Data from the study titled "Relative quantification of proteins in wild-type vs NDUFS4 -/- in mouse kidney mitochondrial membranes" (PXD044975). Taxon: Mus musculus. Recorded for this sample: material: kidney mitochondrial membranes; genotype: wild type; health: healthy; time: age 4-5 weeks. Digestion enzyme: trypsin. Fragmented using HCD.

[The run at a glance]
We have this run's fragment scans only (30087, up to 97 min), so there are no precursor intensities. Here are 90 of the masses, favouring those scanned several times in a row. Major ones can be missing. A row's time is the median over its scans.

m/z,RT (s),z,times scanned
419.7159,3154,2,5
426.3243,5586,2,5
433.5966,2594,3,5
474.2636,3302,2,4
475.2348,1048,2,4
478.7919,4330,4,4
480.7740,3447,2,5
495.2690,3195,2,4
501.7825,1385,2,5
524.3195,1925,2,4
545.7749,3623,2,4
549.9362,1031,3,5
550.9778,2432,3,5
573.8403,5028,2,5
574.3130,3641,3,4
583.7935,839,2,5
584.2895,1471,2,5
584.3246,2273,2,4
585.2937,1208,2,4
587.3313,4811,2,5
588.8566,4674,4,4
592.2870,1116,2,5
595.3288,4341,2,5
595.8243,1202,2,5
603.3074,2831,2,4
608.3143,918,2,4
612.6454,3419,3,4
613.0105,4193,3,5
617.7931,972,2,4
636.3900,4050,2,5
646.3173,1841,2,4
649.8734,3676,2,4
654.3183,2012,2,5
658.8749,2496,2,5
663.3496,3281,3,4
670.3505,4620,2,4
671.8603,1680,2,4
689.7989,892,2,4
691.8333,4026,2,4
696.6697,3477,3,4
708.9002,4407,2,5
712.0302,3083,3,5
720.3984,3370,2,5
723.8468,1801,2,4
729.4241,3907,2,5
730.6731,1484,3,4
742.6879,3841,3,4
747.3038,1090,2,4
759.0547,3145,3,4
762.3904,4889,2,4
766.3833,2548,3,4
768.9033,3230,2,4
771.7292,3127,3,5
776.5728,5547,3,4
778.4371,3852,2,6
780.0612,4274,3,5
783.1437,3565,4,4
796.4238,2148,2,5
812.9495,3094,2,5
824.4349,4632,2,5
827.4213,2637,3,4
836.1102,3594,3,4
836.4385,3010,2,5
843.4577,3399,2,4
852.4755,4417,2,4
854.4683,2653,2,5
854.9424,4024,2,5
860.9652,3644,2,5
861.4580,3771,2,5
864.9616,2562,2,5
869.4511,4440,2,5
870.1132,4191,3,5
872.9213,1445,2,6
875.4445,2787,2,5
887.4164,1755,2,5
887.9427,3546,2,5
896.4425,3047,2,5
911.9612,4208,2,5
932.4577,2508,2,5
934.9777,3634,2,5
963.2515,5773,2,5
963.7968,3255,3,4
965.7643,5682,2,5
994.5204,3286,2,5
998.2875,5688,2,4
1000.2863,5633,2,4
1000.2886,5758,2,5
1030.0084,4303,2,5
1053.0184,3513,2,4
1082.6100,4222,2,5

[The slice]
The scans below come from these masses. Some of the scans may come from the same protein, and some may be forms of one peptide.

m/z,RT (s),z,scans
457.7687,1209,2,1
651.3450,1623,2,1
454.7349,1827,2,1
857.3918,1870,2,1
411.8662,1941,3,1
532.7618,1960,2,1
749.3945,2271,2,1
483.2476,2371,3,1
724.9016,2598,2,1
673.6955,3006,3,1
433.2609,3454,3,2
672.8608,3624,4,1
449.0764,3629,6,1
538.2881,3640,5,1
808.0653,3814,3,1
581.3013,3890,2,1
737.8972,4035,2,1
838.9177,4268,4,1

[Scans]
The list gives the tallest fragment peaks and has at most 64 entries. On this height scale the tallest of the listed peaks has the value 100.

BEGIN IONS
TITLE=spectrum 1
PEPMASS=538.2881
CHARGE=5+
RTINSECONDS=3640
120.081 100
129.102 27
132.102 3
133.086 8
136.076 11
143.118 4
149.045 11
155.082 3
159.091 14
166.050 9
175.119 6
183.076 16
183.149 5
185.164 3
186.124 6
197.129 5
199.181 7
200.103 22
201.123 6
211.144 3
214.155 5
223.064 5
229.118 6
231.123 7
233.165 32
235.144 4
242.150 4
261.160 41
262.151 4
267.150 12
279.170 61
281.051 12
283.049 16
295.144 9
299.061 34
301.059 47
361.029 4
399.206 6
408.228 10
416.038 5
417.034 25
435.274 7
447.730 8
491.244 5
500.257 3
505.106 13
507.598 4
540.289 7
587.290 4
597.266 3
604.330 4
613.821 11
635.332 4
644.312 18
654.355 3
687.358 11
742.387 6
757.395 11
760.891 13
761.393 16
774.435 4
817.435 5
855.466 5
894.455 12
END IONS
Leading candidate: AQIDAWKQILFFFGKHLGSTHSR
P(correct): 0.99
Alternative assignments: none found
Peak assignments:
- 120.081: Imm-F
- 159.091: Imm-W
- 175.119: y1
- 183.076: b2-NH3
- 200.103: b2
- 262.151: y2
- 399.206: y3
- 408.228: internal LFF
- 447.730: y8++
- 500.257: y4
- 507.598: y13+++
- 540.289: y10++
- 587.290: y5
- 613.821: y11++
- 644.312: y6
- 687.358: y12++
- 757.395: y7
- 760.891: y13++
- 761.393: y13++ 13C
- 817.435: y14++
- 894.455: y8

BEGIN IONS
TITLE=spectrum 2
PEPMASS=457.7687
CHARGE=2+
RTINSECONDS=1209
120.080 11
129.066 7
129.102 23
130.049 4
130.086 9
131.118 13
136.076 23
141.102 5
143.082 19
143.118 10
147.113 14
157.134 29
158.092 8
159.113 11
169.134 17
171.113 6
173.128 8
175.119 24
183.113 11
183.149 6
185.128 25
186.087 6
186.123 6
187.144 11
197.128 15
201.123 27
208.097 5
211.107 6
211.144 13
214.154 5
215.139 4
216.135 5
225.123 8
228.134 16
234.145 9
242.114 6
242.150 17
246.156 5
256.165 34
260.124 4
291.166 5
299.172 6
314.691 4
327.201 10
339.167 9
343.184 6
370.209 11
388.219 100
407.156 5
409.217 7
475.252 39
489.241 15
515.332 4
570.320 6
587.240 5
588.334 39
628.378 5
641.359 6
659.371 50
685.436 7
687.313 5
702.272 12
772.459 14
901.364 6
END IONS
Leading candidate: AALALSPGSK
P(correct): 0.99
Alternative assignments: none found
Peak assignments:
- 129.102: y1-H2O
- 130.086: y1-NH3
- 143.082: b2
- 147.113: y1
- 157.134: internal AL-CO
- 173.128: internal LS-CO
- 183.113: internal LS-H2O
- 185.128: internal AL
- 201.123: internal LS
- 216.135: y2-H2O
- 234.145: y2
- 242.114: internal SPG
- 256.165: b3
- 291.166: y3
- 327.201: b4
- 370.209: y4-H2O
- 388.219: y4
- 475.252: y5
- 570.320: y6-H2O
- 588.334: y6
- 641.359: y7-H2O
- 659.371: y7
- 772.459: y8

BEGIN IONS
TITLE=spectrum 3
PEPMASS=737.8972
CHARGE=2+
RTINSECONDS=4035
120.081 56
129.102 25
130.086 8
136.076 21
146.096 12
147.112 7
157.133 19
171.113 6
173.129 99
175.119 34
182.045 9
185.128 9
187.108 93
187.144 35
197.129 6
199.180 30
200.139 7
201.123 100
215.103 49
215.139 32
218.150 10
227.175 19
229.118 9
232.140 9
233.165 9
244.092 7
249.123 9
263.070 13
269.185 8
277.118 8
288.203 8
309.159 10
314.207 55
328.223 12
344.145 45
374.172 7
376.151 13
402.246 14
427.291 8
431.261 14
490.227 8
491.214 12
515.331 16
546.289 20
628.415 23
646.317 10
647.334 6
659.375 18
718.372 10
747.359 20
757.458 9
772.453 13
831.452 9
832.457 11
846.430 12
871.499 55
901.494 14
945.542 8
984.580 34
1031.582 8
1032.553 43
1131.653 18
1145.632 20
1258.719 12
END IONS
Leading candidate: DVEFINEILNIR
P(correct): 0.99
Alternative assignments: none found
Peak assignments:
- 120.081: Imm-F
- 175.119: y1
- 187.108: a2
- 215.103: b2
- 288.203: y2
- 344.145: b3
- 402.246: y3
- 491.214: b4
- 515.331: y4
- 628.415: y5
- 757.458: y6
- 871.499: y7
- 984.580: y8
- 1131.653: y9

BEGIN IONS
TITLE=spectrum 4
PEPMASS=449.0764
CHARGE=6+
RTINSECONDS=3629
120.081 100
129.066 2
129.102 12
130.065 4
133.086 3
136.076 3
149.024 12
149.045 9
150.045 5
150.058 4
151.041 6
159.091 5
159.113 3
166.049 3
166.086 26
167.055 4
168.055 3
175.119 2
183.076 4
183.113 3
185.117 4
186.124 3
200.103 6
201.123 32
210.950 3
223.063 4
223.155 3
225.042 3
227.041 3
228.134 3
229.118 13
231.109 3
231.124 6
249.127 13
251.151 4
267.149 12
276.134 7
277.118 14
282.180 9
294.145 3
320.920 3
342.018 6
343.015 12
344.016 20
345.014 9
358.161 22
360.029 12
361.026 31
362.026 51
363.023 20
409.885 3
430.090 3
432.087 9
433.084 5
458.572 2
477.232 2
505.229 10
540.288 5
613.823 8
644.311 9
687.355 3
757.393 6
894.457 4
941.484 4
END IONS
Leading candidate: AQIDAWKQILFFFGKHLGSTHSR with an M+2 precursor
P(correct): 0.90
Alternative assignments: none found
Peak assignments:
- 120.081: Imm-F
- 159.091: Imm-W
- 175.119: y1
- 183.076: b2-NH3
- 200.103: b2
- 294.145: y5++
- 458.572: y12+++
- 540.288: y10++
- 613.823: y11++
- 644.311: y6
- 687.355: y12++
- 757.393: y7
- 894.457: y8
- 941.484: b8

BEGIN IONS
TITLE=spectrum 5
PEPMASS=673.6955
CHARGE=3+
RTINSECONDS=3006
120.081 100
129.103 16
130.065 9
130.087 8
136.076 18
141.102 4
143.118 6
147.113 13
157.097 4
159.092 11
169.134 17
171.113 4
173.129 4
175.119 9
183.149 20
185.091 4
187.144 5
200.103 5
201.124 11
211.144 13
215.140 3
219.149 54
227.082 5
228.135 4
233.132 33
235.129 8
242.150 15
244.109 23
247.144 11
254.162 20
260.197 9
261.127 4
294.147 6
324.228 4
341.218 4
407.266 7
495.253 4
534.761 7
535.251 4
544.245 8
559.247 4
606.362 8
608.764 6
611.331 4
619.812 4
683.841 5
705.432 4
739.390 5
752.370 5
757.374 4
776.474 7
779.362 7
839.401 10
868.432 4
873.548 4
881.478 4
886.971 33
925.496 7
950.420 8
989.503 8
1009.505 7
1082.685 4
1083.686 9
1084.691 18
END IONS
Leading candidate: VFPRPPYQEEAVAQFLK
P(correct): 0.90
Alternative assignments: none found
Peak assignments:
- 120.081: Imm-F
- 129.103: y1-H2O
- 130.087: y1-NH3
- 136.076: Imm-Y
- 147.113: y1
- 219.149: a2
- 242.150: internal AVA
- 247.144: b2
- 260.197: y2
- 407.266: y3
- 606.362: y5
- 611.331: internal PRPPY
- 705.432: y6
- 739.390: internal PRPPYQ
- 776.474: y7
- 886.971: y15++

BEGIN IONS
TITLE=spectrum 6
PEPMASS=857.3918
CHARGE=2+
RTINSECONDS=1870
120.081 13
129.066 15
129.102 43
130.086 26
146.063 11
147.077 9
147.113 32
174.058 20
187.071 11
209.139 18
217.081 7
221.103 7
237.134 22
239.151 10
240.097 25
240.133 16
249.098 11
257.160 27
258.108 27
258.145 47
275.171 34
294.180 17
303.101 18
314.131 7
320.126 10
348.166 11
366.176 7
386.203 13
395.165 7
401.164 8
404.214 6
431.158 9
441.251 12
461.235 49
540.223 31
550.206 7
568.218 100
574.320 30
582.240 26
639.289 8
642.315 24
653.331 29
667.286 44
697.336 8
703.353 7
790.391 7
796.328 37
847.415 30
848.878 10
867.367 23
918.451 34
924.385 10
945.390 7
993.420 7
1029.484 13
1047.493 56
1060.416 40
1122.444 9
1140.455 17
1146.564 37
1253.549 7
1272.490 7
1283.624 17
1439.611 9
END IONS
Leading candidate: [+42.0106]-MEQHVEAGSELGEQK
P(correct): 0.99
Alternative assignments: none found
Peak assignments:
- 129.066: internal AG
- 129.102: y1-H2O
- 130.086: y1-NH3
- 146.063: a1
- 147.113: y1
- 174.058: b1
- 187.071: internal GE
- 209.139: internal HV-CO
- 217.081: internal SE
- 237.134: internal HV
- 240.097: internal EQ-H2O
- 257.160: y2-H2O
- 258.108: internal EQ
- 258.145: y2-NH3
- 275.171: y2
- 303.101: b2
- 348.166: internal HVE-H2O
- 366.176: internal HVE
- 386.203: y3-H2O
- 395.165: internal EQH
- 404.214: y3
- 431.158: b3
- 461.235: y4
- 540.223: a4
- 550.206: b4-H2O
- 568.218: b4
- 574.320: y5
- 639.289: a5
- 642.315: y12++
- 667.286: b5
- 697.336: y13-H2O++
- 790.391: y7
- 796.328: b6
- 847.415: y8
- 848.878: precursor-NH3++
- 867.367: b7
- 918.451: y9
- 924.385: b8
- 1029.484: y10-H2O
- 1047.493: y10
- 1122.444: b10-H2O
- 1140.455: b10
- 1146.564: y11
- 1253.549: b11
- 1283.624: y12
- 1439.611: b13

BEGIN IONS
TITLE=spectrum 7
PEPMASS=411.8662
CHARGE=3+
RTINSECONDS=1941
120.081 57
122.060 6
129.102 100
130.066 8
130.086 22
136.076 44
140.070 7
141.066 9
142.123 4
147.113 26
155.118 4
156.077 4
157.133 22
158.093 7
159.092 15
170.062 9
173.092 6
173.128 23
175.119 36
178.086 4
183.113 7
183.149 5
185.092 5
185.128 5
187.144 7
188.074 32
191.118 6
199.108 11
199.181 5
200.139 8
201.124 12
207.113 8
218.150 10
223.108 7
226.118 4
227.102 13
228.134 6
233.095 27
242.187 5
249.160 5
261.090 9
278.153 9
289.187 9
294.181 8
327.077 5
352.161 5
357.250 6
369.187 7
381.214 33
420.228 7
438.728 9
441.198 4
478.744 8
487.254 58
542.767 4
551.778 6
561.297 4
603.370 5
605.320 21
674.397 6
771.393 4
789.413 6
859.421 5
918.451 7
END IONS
Leading candidate: MEPDRPFWR
P(correct): 0.99
Alternative assignments: none found
Peak assignments:
- 120.081: Imm-F
- 158.093: y1-NH3
- 159.092: Imm-W
- 175.119: y1
- 233.095: a2
- 261.090: b2
- 369.187: internal PDR
- 381.214: y5++
- 438.728: y6++
- 478.744: y7-NH3++
- 487.254: y7++
- 542.767: y8-H2O++
- 551.778: y8++
- 605.320: y4
- 859.421: y6-NH3

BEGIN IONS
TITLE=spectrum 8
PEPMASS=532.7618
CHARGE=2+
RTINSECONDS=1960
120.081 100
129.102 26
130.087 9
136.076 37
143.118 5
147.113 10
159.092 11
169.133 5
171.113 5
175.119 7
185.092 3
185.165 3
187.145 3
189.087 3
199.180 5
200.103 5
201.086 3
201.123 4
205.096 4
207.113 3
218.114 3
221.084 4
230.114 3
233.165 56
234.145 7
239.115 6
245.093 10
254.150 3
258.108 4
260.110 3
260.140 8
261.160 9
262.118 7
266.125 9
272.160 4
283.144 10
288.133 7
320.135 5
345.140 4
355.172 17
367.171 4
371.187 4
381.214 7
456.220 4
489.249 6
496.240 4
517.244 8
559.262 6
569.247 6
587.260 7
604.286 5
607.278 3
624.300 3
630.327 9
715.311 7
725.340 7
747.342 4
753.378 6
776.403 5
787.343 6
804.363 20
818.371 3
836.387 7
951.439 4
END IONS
Leading candidate: LFGGSFTHQA
P(correct): 0.99
Alternative assignments: none found
Peak assignments:
- 120.081: Imm-F
- 200.103: y2-H2O
- 201.086: y2-NH3
- 218.114: y2
- 233.165: a2
- 261.160: b2
- 262.118: internal FGG
- 355.172: y3
- 367.171: internal THQ
- 456.220: y4
- 747.342: y7
- 787.343: y8-NH3
- 804.363: y8
- 951.439: y9

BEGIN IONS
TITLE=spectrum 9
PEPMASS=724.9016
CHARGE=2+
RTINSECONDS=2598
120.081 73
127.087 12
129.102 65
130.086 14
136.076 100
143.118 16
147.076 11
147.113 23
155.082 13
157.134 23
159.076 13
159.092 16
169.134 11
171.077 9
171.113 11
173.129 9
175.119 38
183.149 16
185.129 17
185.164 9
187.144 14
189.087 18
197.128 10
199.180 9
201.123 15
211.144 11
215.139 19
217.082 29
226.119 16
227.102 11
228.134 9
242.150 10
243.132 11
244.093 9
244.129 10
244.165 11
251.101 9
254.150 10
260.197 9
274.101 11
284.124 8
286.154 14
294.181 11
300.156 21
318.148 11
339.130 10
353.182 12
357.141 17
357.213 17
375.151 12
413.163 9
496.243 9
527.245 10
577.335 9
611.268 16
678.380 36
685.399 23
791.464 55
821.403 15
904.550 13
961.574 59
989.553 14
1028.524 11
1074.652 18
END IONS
Leading candidate: SEGTLGIITSTTLR
P(correct): 0.99
Alternative assignments: none found
Peak assignments:
- 175.119: y1
- 189.087: a2
- 217.082: b2
- 274.101: b3
- 357.141: b4-H2O
- 375.151: b4
- 527.245: b6-H2O
- 577.335: y5
- 678.380: y6
- 791.464: y7
- 904.550: y8
- 961.574: y9
- 1074.652: y10

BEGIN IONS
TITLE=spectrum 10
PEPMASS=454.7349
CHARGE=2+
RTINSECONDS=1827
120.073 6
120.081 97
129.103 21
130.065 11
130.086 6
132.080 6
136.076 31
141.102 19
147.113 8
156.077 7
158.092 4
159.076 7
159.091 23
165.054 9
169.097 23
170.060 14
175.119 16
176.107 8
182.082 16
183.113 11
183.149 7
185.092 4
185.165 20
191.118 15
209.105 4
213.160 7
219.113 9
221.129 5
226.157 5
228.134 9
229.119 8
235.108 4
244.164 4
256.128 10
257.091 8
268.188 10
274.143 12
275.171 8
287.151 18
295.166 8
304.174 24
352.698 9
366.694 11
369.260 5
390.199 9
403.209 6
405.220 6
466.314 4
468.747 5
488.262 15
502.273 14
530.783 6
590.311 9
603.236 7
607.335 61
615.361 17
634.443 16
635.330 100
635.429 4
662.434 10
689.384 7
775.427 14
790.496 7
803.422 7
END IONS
Leading candidate: FRPSFPAS
P(correct): 0.95
Alternative assignments: none found
Peak assignments:
- 120.081: Imm-F
- 159.076: y2-H2O
- 256.128: y3-H2O
- 274.143: y3
- 287.151: b2-NH3
- 304.174: b2
- 366.694: b6++
- 488.262: b4
- 607.335: a5
- 635.330: b5
- 775.427: a7
- 803.422: b7

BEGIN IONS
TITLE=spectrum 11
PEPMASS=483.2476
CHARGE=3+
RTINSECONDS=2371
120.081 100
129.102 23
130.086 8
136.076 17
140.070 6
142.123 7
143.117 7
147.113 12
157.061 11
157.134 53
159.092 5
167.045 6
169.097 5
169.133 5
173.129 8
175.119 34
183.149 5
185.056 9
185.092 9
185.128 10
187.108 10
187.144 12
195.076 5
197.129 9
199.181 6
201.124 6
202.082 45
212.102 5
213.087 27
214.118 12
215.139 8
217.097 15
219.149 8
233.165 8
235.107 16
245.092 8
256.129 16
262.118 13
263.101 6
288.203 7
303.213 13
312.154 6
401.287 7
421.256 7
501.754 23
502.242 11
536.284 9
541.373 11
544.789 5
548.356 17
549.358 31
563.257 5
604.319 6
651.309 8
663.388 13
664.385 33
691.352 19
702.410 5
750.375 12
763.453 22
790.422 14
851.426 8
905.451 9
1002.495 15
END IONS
Leading candidate: ALFNPDVSWDRK
P(correct): 0.99
Alternative assignments: none found
Peak assignments:
- 120.081: Imm-F
- 129.102: y1-H2O
- 130.086: y1-NH3
- 147.113: y1
- 157.134: a2
- 159.092: Imm-W
- 185.128: b2
- 303.213: y2
- 312.154: internal PDV
- 501.754: y8++
- 604.319: y4
- 691.352: y5
- 790.422: y6
- 905.451: y7
- 1002.495: y8

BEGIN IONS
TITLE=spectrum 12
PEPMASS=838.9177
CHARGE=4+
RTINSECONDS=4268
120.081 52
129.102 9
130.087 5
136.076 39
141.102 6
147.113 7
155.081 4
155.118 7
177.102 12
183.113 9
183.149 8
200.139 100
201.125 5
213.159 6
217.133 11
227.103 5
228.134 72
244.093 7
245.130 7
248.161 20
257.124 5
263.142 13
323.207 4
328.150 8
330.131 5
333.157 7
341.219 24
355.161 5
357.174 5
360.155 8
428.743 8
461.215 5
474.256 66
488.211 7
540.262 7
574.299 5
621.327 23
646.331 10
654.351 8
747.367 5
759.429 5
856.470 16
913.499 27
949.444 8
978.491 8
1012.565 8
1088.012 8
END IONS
Leading candidate: none found

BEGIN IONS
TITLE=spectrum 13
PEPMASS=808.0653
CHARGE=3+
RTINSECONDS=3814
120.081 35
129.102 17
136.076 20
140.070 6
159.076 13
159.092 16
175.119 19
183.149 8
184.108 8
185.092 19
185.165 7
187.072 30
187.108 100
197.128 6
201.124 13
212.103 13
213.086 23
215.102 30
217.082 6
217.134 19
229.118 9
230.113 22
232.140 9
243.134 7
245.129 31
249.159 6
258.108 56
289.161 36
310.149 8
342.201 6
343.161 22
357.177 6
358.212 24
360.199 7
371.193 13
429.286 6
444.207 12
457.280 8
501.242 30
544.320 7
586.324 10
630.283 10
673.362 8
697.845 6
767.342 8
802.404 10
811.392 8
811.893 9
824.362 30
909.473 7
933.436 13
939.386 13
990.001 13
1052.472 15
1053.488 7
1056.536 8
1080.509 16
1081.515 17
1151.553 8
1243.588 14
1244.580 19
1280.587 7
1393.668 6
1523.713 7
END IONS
Leading candidate: DVQTPFLVELEVLDGHEPDGGR
P(correct): 0.99
Alternative assignments: none found
Peak assignments:
- 120.081: Imm-F
- 175.119: y1
- 185.092: internal PD-CO
- 187.108: a2
- 201.124: internal VE-CO
- 212.103: internal QT-H2O
- 213.086: internal PD
- 215.102: b2
- 217.134: internal PF-CO
- 229.118: internal VE
- 230.113: internal QT
- 232.140: y2
- 243.134: internal EL
- 245.129: internal PF
- 289.161: y3
- 342.201: internal LVE
- 343.161: b3
- 358.212: internal PFL
- 444.207: b4
- 457.280: internal PFLV
- 501.242: y5
- 586.324: internal PFLVE
- 630.283: y6
- 767.342: y7
- 811.392: y15++
- 811.893: y15++ 13C
- 824.362: y8
- 939.386: y9
- 990.001: y18++
- 1052.472: y10
- 1151.553: y11
- 1280.587: y12
- 1393.668: y13

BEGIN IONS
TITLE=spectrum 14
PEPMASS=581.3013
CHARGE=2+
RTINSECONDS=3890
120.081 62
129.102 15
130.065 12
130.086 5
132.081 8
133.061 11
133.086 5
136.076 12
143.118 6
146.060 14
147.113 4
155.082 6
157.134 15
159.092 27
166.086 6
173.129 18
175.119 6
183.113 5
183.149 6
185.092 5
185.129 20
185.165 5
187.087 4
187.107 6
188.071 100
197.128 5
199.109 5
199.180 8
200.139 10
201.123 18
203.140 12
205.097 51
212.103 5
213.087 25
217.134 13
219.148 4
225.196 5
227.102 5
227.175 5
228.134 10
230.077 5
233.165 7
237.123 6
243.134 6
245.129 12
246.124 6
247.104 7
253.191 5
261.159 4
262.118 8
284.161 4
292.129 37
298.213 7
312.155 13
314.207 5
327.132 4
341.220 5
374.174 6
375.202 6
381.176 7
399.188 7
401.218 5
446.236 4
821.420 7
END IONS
Leading candidate: LALFNPDVSW
P(correct): 0.55
Alternative assignments: none found
Peak assignments:
- 120.081: Imm-F
- 157.134: a2
- 159.092: Imm-W
- 185.129: b2
- 187.087: y1-H2O
- 205.097: y1
- 292.129: y2
- 298.213: b3
- 312.155: internal PDV
- 327.132: internal NPD
- 375.202: internal LFN
- 399.188: internal PDVS
- 446.236: internal ALFN

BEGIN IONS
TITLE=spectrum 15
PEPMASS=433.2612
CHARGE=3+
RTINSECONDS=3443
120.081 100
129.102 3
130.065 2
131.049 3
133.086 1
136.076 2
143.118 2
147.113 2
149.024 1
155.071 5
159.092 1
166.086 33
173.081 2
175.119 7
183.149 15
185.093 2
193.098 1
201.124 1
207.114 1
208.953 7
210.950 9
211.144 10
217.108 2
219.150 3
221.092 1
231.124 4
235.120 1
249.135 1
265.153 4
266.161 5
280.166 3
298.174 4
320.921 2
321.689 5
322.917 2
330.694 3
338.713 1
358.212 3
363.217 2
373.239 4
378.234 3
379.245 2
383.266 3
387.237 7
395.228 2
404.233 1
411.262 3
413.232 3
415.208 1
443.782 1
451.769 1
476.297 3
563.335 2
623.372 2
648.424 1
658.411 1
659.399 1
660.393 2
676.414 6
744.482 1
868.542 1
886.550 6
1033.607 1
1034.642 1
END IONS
Leading candidate: KHPSLIPLFVF
P(correct): 0.99
Alternative assignments: none found
Peak assignments:
- 120.081: Imm-F
- 166.086: y1
- 183.149: internal IP-CO
- 185.093: internal PS
- 201.124: internal SL
- 211.144: internal IP
- 235.120: internal HP
- 249.135: b2-NH3
- 265.153: y2
- 266.161: b2
- 280.166: internal PSL-H2O
- 298.174: internal PSL
- 338.713: b6++
- 358.212: internal PLF
- 363.217: b3
- 378.234: b7-H2O++
- 387.237: b7++
- 411.262: internal PSLI
- 443.782: b8++
- 563.335: b5
- 648.424: a6
- 658.411: b6-H2O
- 659.399: b6-NH3
- 676.414: b6
- 868.542: b8-H2O
- 886.550: b8
- 1033.607: b9

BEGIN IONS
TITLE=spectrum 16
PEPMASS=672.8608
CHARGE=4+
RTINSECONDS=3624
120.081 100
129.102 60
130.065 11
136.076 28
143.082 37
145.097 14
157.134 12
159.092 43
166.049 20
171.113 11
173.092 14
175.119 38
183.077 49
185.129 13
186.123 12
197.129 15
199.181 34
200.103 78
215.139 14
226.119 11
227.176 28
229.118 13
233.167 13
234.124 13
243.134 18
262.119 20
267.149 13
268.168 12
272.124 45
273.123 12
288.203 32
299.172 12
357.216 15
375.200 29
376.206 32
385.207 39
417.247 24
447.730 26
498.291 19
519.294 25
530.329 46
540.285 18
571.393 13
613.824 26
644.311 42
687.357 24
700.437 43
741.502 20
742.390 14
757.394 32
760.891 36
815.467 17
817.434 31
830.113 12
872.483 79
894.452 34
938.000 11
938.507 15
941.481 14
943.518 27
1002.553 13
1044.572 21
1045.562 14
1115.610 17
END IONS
Leading candidate: AQIDAWKQILFFFGKHLGSTHSR with an M+1 precursor
P(correct): 0.99
Alternative assignments: none found
Peak assignments:
- 120.081: Imm-F
- 159.092: Imm-W
- 175.119: y1
- 183.077: b2-NH3
- 200.103: b2
- 447.730: y8++
- 540.285: y10++
- 613.824: y11++
- 644.311: y6
- 687.357: y12++
- 757.394: y7
- 760.891: y13++
- 817.434: y14++
- 830.113: y21+++
- 894.452: y8
- 938.000: y16++
- 938.507: y16++ 13C
- 941.481: b8

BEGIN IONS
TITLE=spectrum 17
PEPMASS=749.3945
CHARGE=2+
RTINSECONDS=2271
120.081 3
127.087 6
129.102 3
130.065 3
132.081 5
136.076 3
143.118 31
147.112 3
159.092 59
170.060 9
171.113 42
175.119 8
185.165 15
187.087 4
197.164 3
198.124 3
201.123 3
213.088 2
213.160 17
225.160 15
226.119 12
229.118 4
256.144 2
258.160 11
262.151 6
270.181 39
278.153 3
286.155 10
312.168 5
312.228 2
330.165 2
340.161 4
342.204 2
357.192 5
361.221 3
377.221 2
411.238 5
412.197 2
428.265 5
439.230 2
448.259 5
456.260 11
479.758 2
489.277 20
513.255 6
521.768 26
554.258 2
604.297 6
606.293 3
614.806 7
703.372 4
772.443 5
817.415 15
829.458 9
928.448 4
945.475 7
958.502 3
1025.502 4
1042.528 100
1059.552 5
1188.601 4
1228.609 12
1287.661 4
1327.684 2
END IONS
Leading candidate: AVVWPQNVDQVSR
P(correct): 0.99
Alternative assignments: none found
Peak assignments:
- 143.118: a2
- 159.092: Imm-W
- 171.113: b2
- 175.119: y1
- 198.124: internal PQ-CO
- 226.119: internal PQ
- 258.160: internal VW-CO
- 262.151: y2
- 270.181: b3
- 286.155: internal VW
- 340.161: internal PQN
- 361.221: y3
- 412.197: internal WPQ
- 428.265: a4
- 439.230: internal PQNV
- 456.260: b4
- 489.277: y4
- 513.255: y9-NH3++
- 521.768: y9++
- 554.258: internal PQNVD
- 606.293: y10-NH3++
- 614.806: y10++
- 703.372: y6
- 817.415: y7
- 928.448: y8-NH3
- 945.475: y8
- 1025.502: y9-NH3
- 1042.528: y9
- 1228.609: y10
- 1327.684: y11

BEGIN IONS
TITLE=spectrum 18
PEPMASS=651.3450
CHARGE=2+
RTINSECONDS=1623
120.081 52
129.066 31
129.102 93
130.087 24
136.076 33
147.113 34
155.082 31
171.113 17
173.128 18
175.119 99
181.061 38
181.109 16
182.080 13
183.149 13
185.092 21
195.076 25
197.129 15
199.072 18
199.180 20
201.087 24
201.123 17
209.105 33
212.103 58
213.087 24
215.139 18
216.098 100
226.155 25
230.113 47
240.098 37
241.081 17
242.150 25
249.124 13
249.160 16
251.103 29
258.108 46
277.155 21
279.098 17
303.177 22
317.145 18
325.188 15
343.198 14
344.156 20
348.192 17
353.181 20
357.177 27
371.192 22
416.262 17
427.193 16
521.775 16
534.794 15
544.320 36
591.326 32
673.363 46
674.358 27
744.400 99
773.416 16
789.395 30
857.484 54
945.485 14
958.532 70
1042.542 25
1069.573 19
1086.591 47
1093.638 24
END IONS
Leading candidate: SQQTLAEQLQR
P(correct): 0.99
Alternative assignments: none found
Peak assignments:
- 175.119: y1
- 199.072: b2-NH3
- 216.098: b2
- 303.177: y2
- 325.188: internal QTL-H2O
- 343.198: internal QTL
- 344.156: b3
- 353.181: internal EQL-H2O
- 371.192: internal EQL
- 416.262: y3
- 427.193: b4-H2O
- 534.794: y9-H2O++
- 544.320: y4
- 673.363: y5
- 744.400: y6
- 857.484: y7
- 958.532: y8
- 1069.573: y9-NH3
- 1086.591: y9

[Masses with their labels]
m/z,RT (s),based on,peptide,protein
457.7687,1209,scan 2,AALALSPGSK,Ldhd
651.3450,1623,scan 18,SQQTLAEQLQR,Ldhd
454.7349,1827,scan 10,FRPSFPAS,Tpp1
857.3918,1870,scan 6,[+42.0106]-MEQHVEAGSELGEQK,Slc5a2
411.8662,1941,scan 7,MEPDRPFWR,Acot4 (or a close relative)
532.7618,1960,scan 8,LFGGSFTHQA,Tpp1
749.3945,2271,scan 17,AVVWPQNVDQVSR,Ldhd
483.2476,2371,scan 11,ALFNPDVSWDRK,Ndufa4
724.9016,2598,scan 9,SEGTLGIITSTTLR,Ldhd
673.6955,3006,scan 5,VFPRPPYQEEAVAQFLK,Tpp1
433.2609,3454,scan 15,KHPSLIPLFVF,Ndufa4
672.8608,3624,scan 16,AQIDAWKQILFFFGKHLGSTHSR with an M+1 precursor,Acot4
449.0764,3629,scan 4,AQIDAWKQILFFFGKHLGSTHSR with an M+2 precursor,Acot4
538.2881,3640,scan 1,AQIDAWKQILFFFGKHLGSTHSR,Acot4
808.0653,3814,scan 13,DVQTPFLVELEVLDGHEPDGGR,Acot4
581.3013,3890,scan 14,LALFNPDVSW (uncertain),"Ndufa4, if the peptide is right"
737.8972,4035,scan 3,DVEFINEILNIR,Uncharacterized protein (Q3UM69)
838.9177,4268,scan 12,no label,-

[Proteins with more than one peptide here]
- Scans 1, 4, 7, 13 and 16: 3 peptides of Peroxisomal succinyl-coenzyme A thioesterase (Acot4, Q8BWN8). These scans cover residues 84-92, 97-118 and 394-416 of its 421 residues. 1 of the peptides could also come from a close relative.
- Scans 2, 9, 17 and 18: 4 peptides of Probable D-lactate dehydrogenase, mitochondrial (Ldhd, Q7TNG8). These scans cover residues 68-80, 225-238, 308-318 and 353-362 of its 484 residues.
- Scans 5, 8 and 10: 3 peptides of Tripeptidyl-peptidase 1 (Tpp1, O89023). These scans cover residues 245-254, 373-380 and 414-430 of its 562 residues.
- Scans 11 and 15: 2 peptides of Cytochrome c oxidase subunit NDUFA4 (Ndufa4, Q62425). These scans cover residues 11-21 and 37-48 of its 82 residues. Scan 14 may belong here too.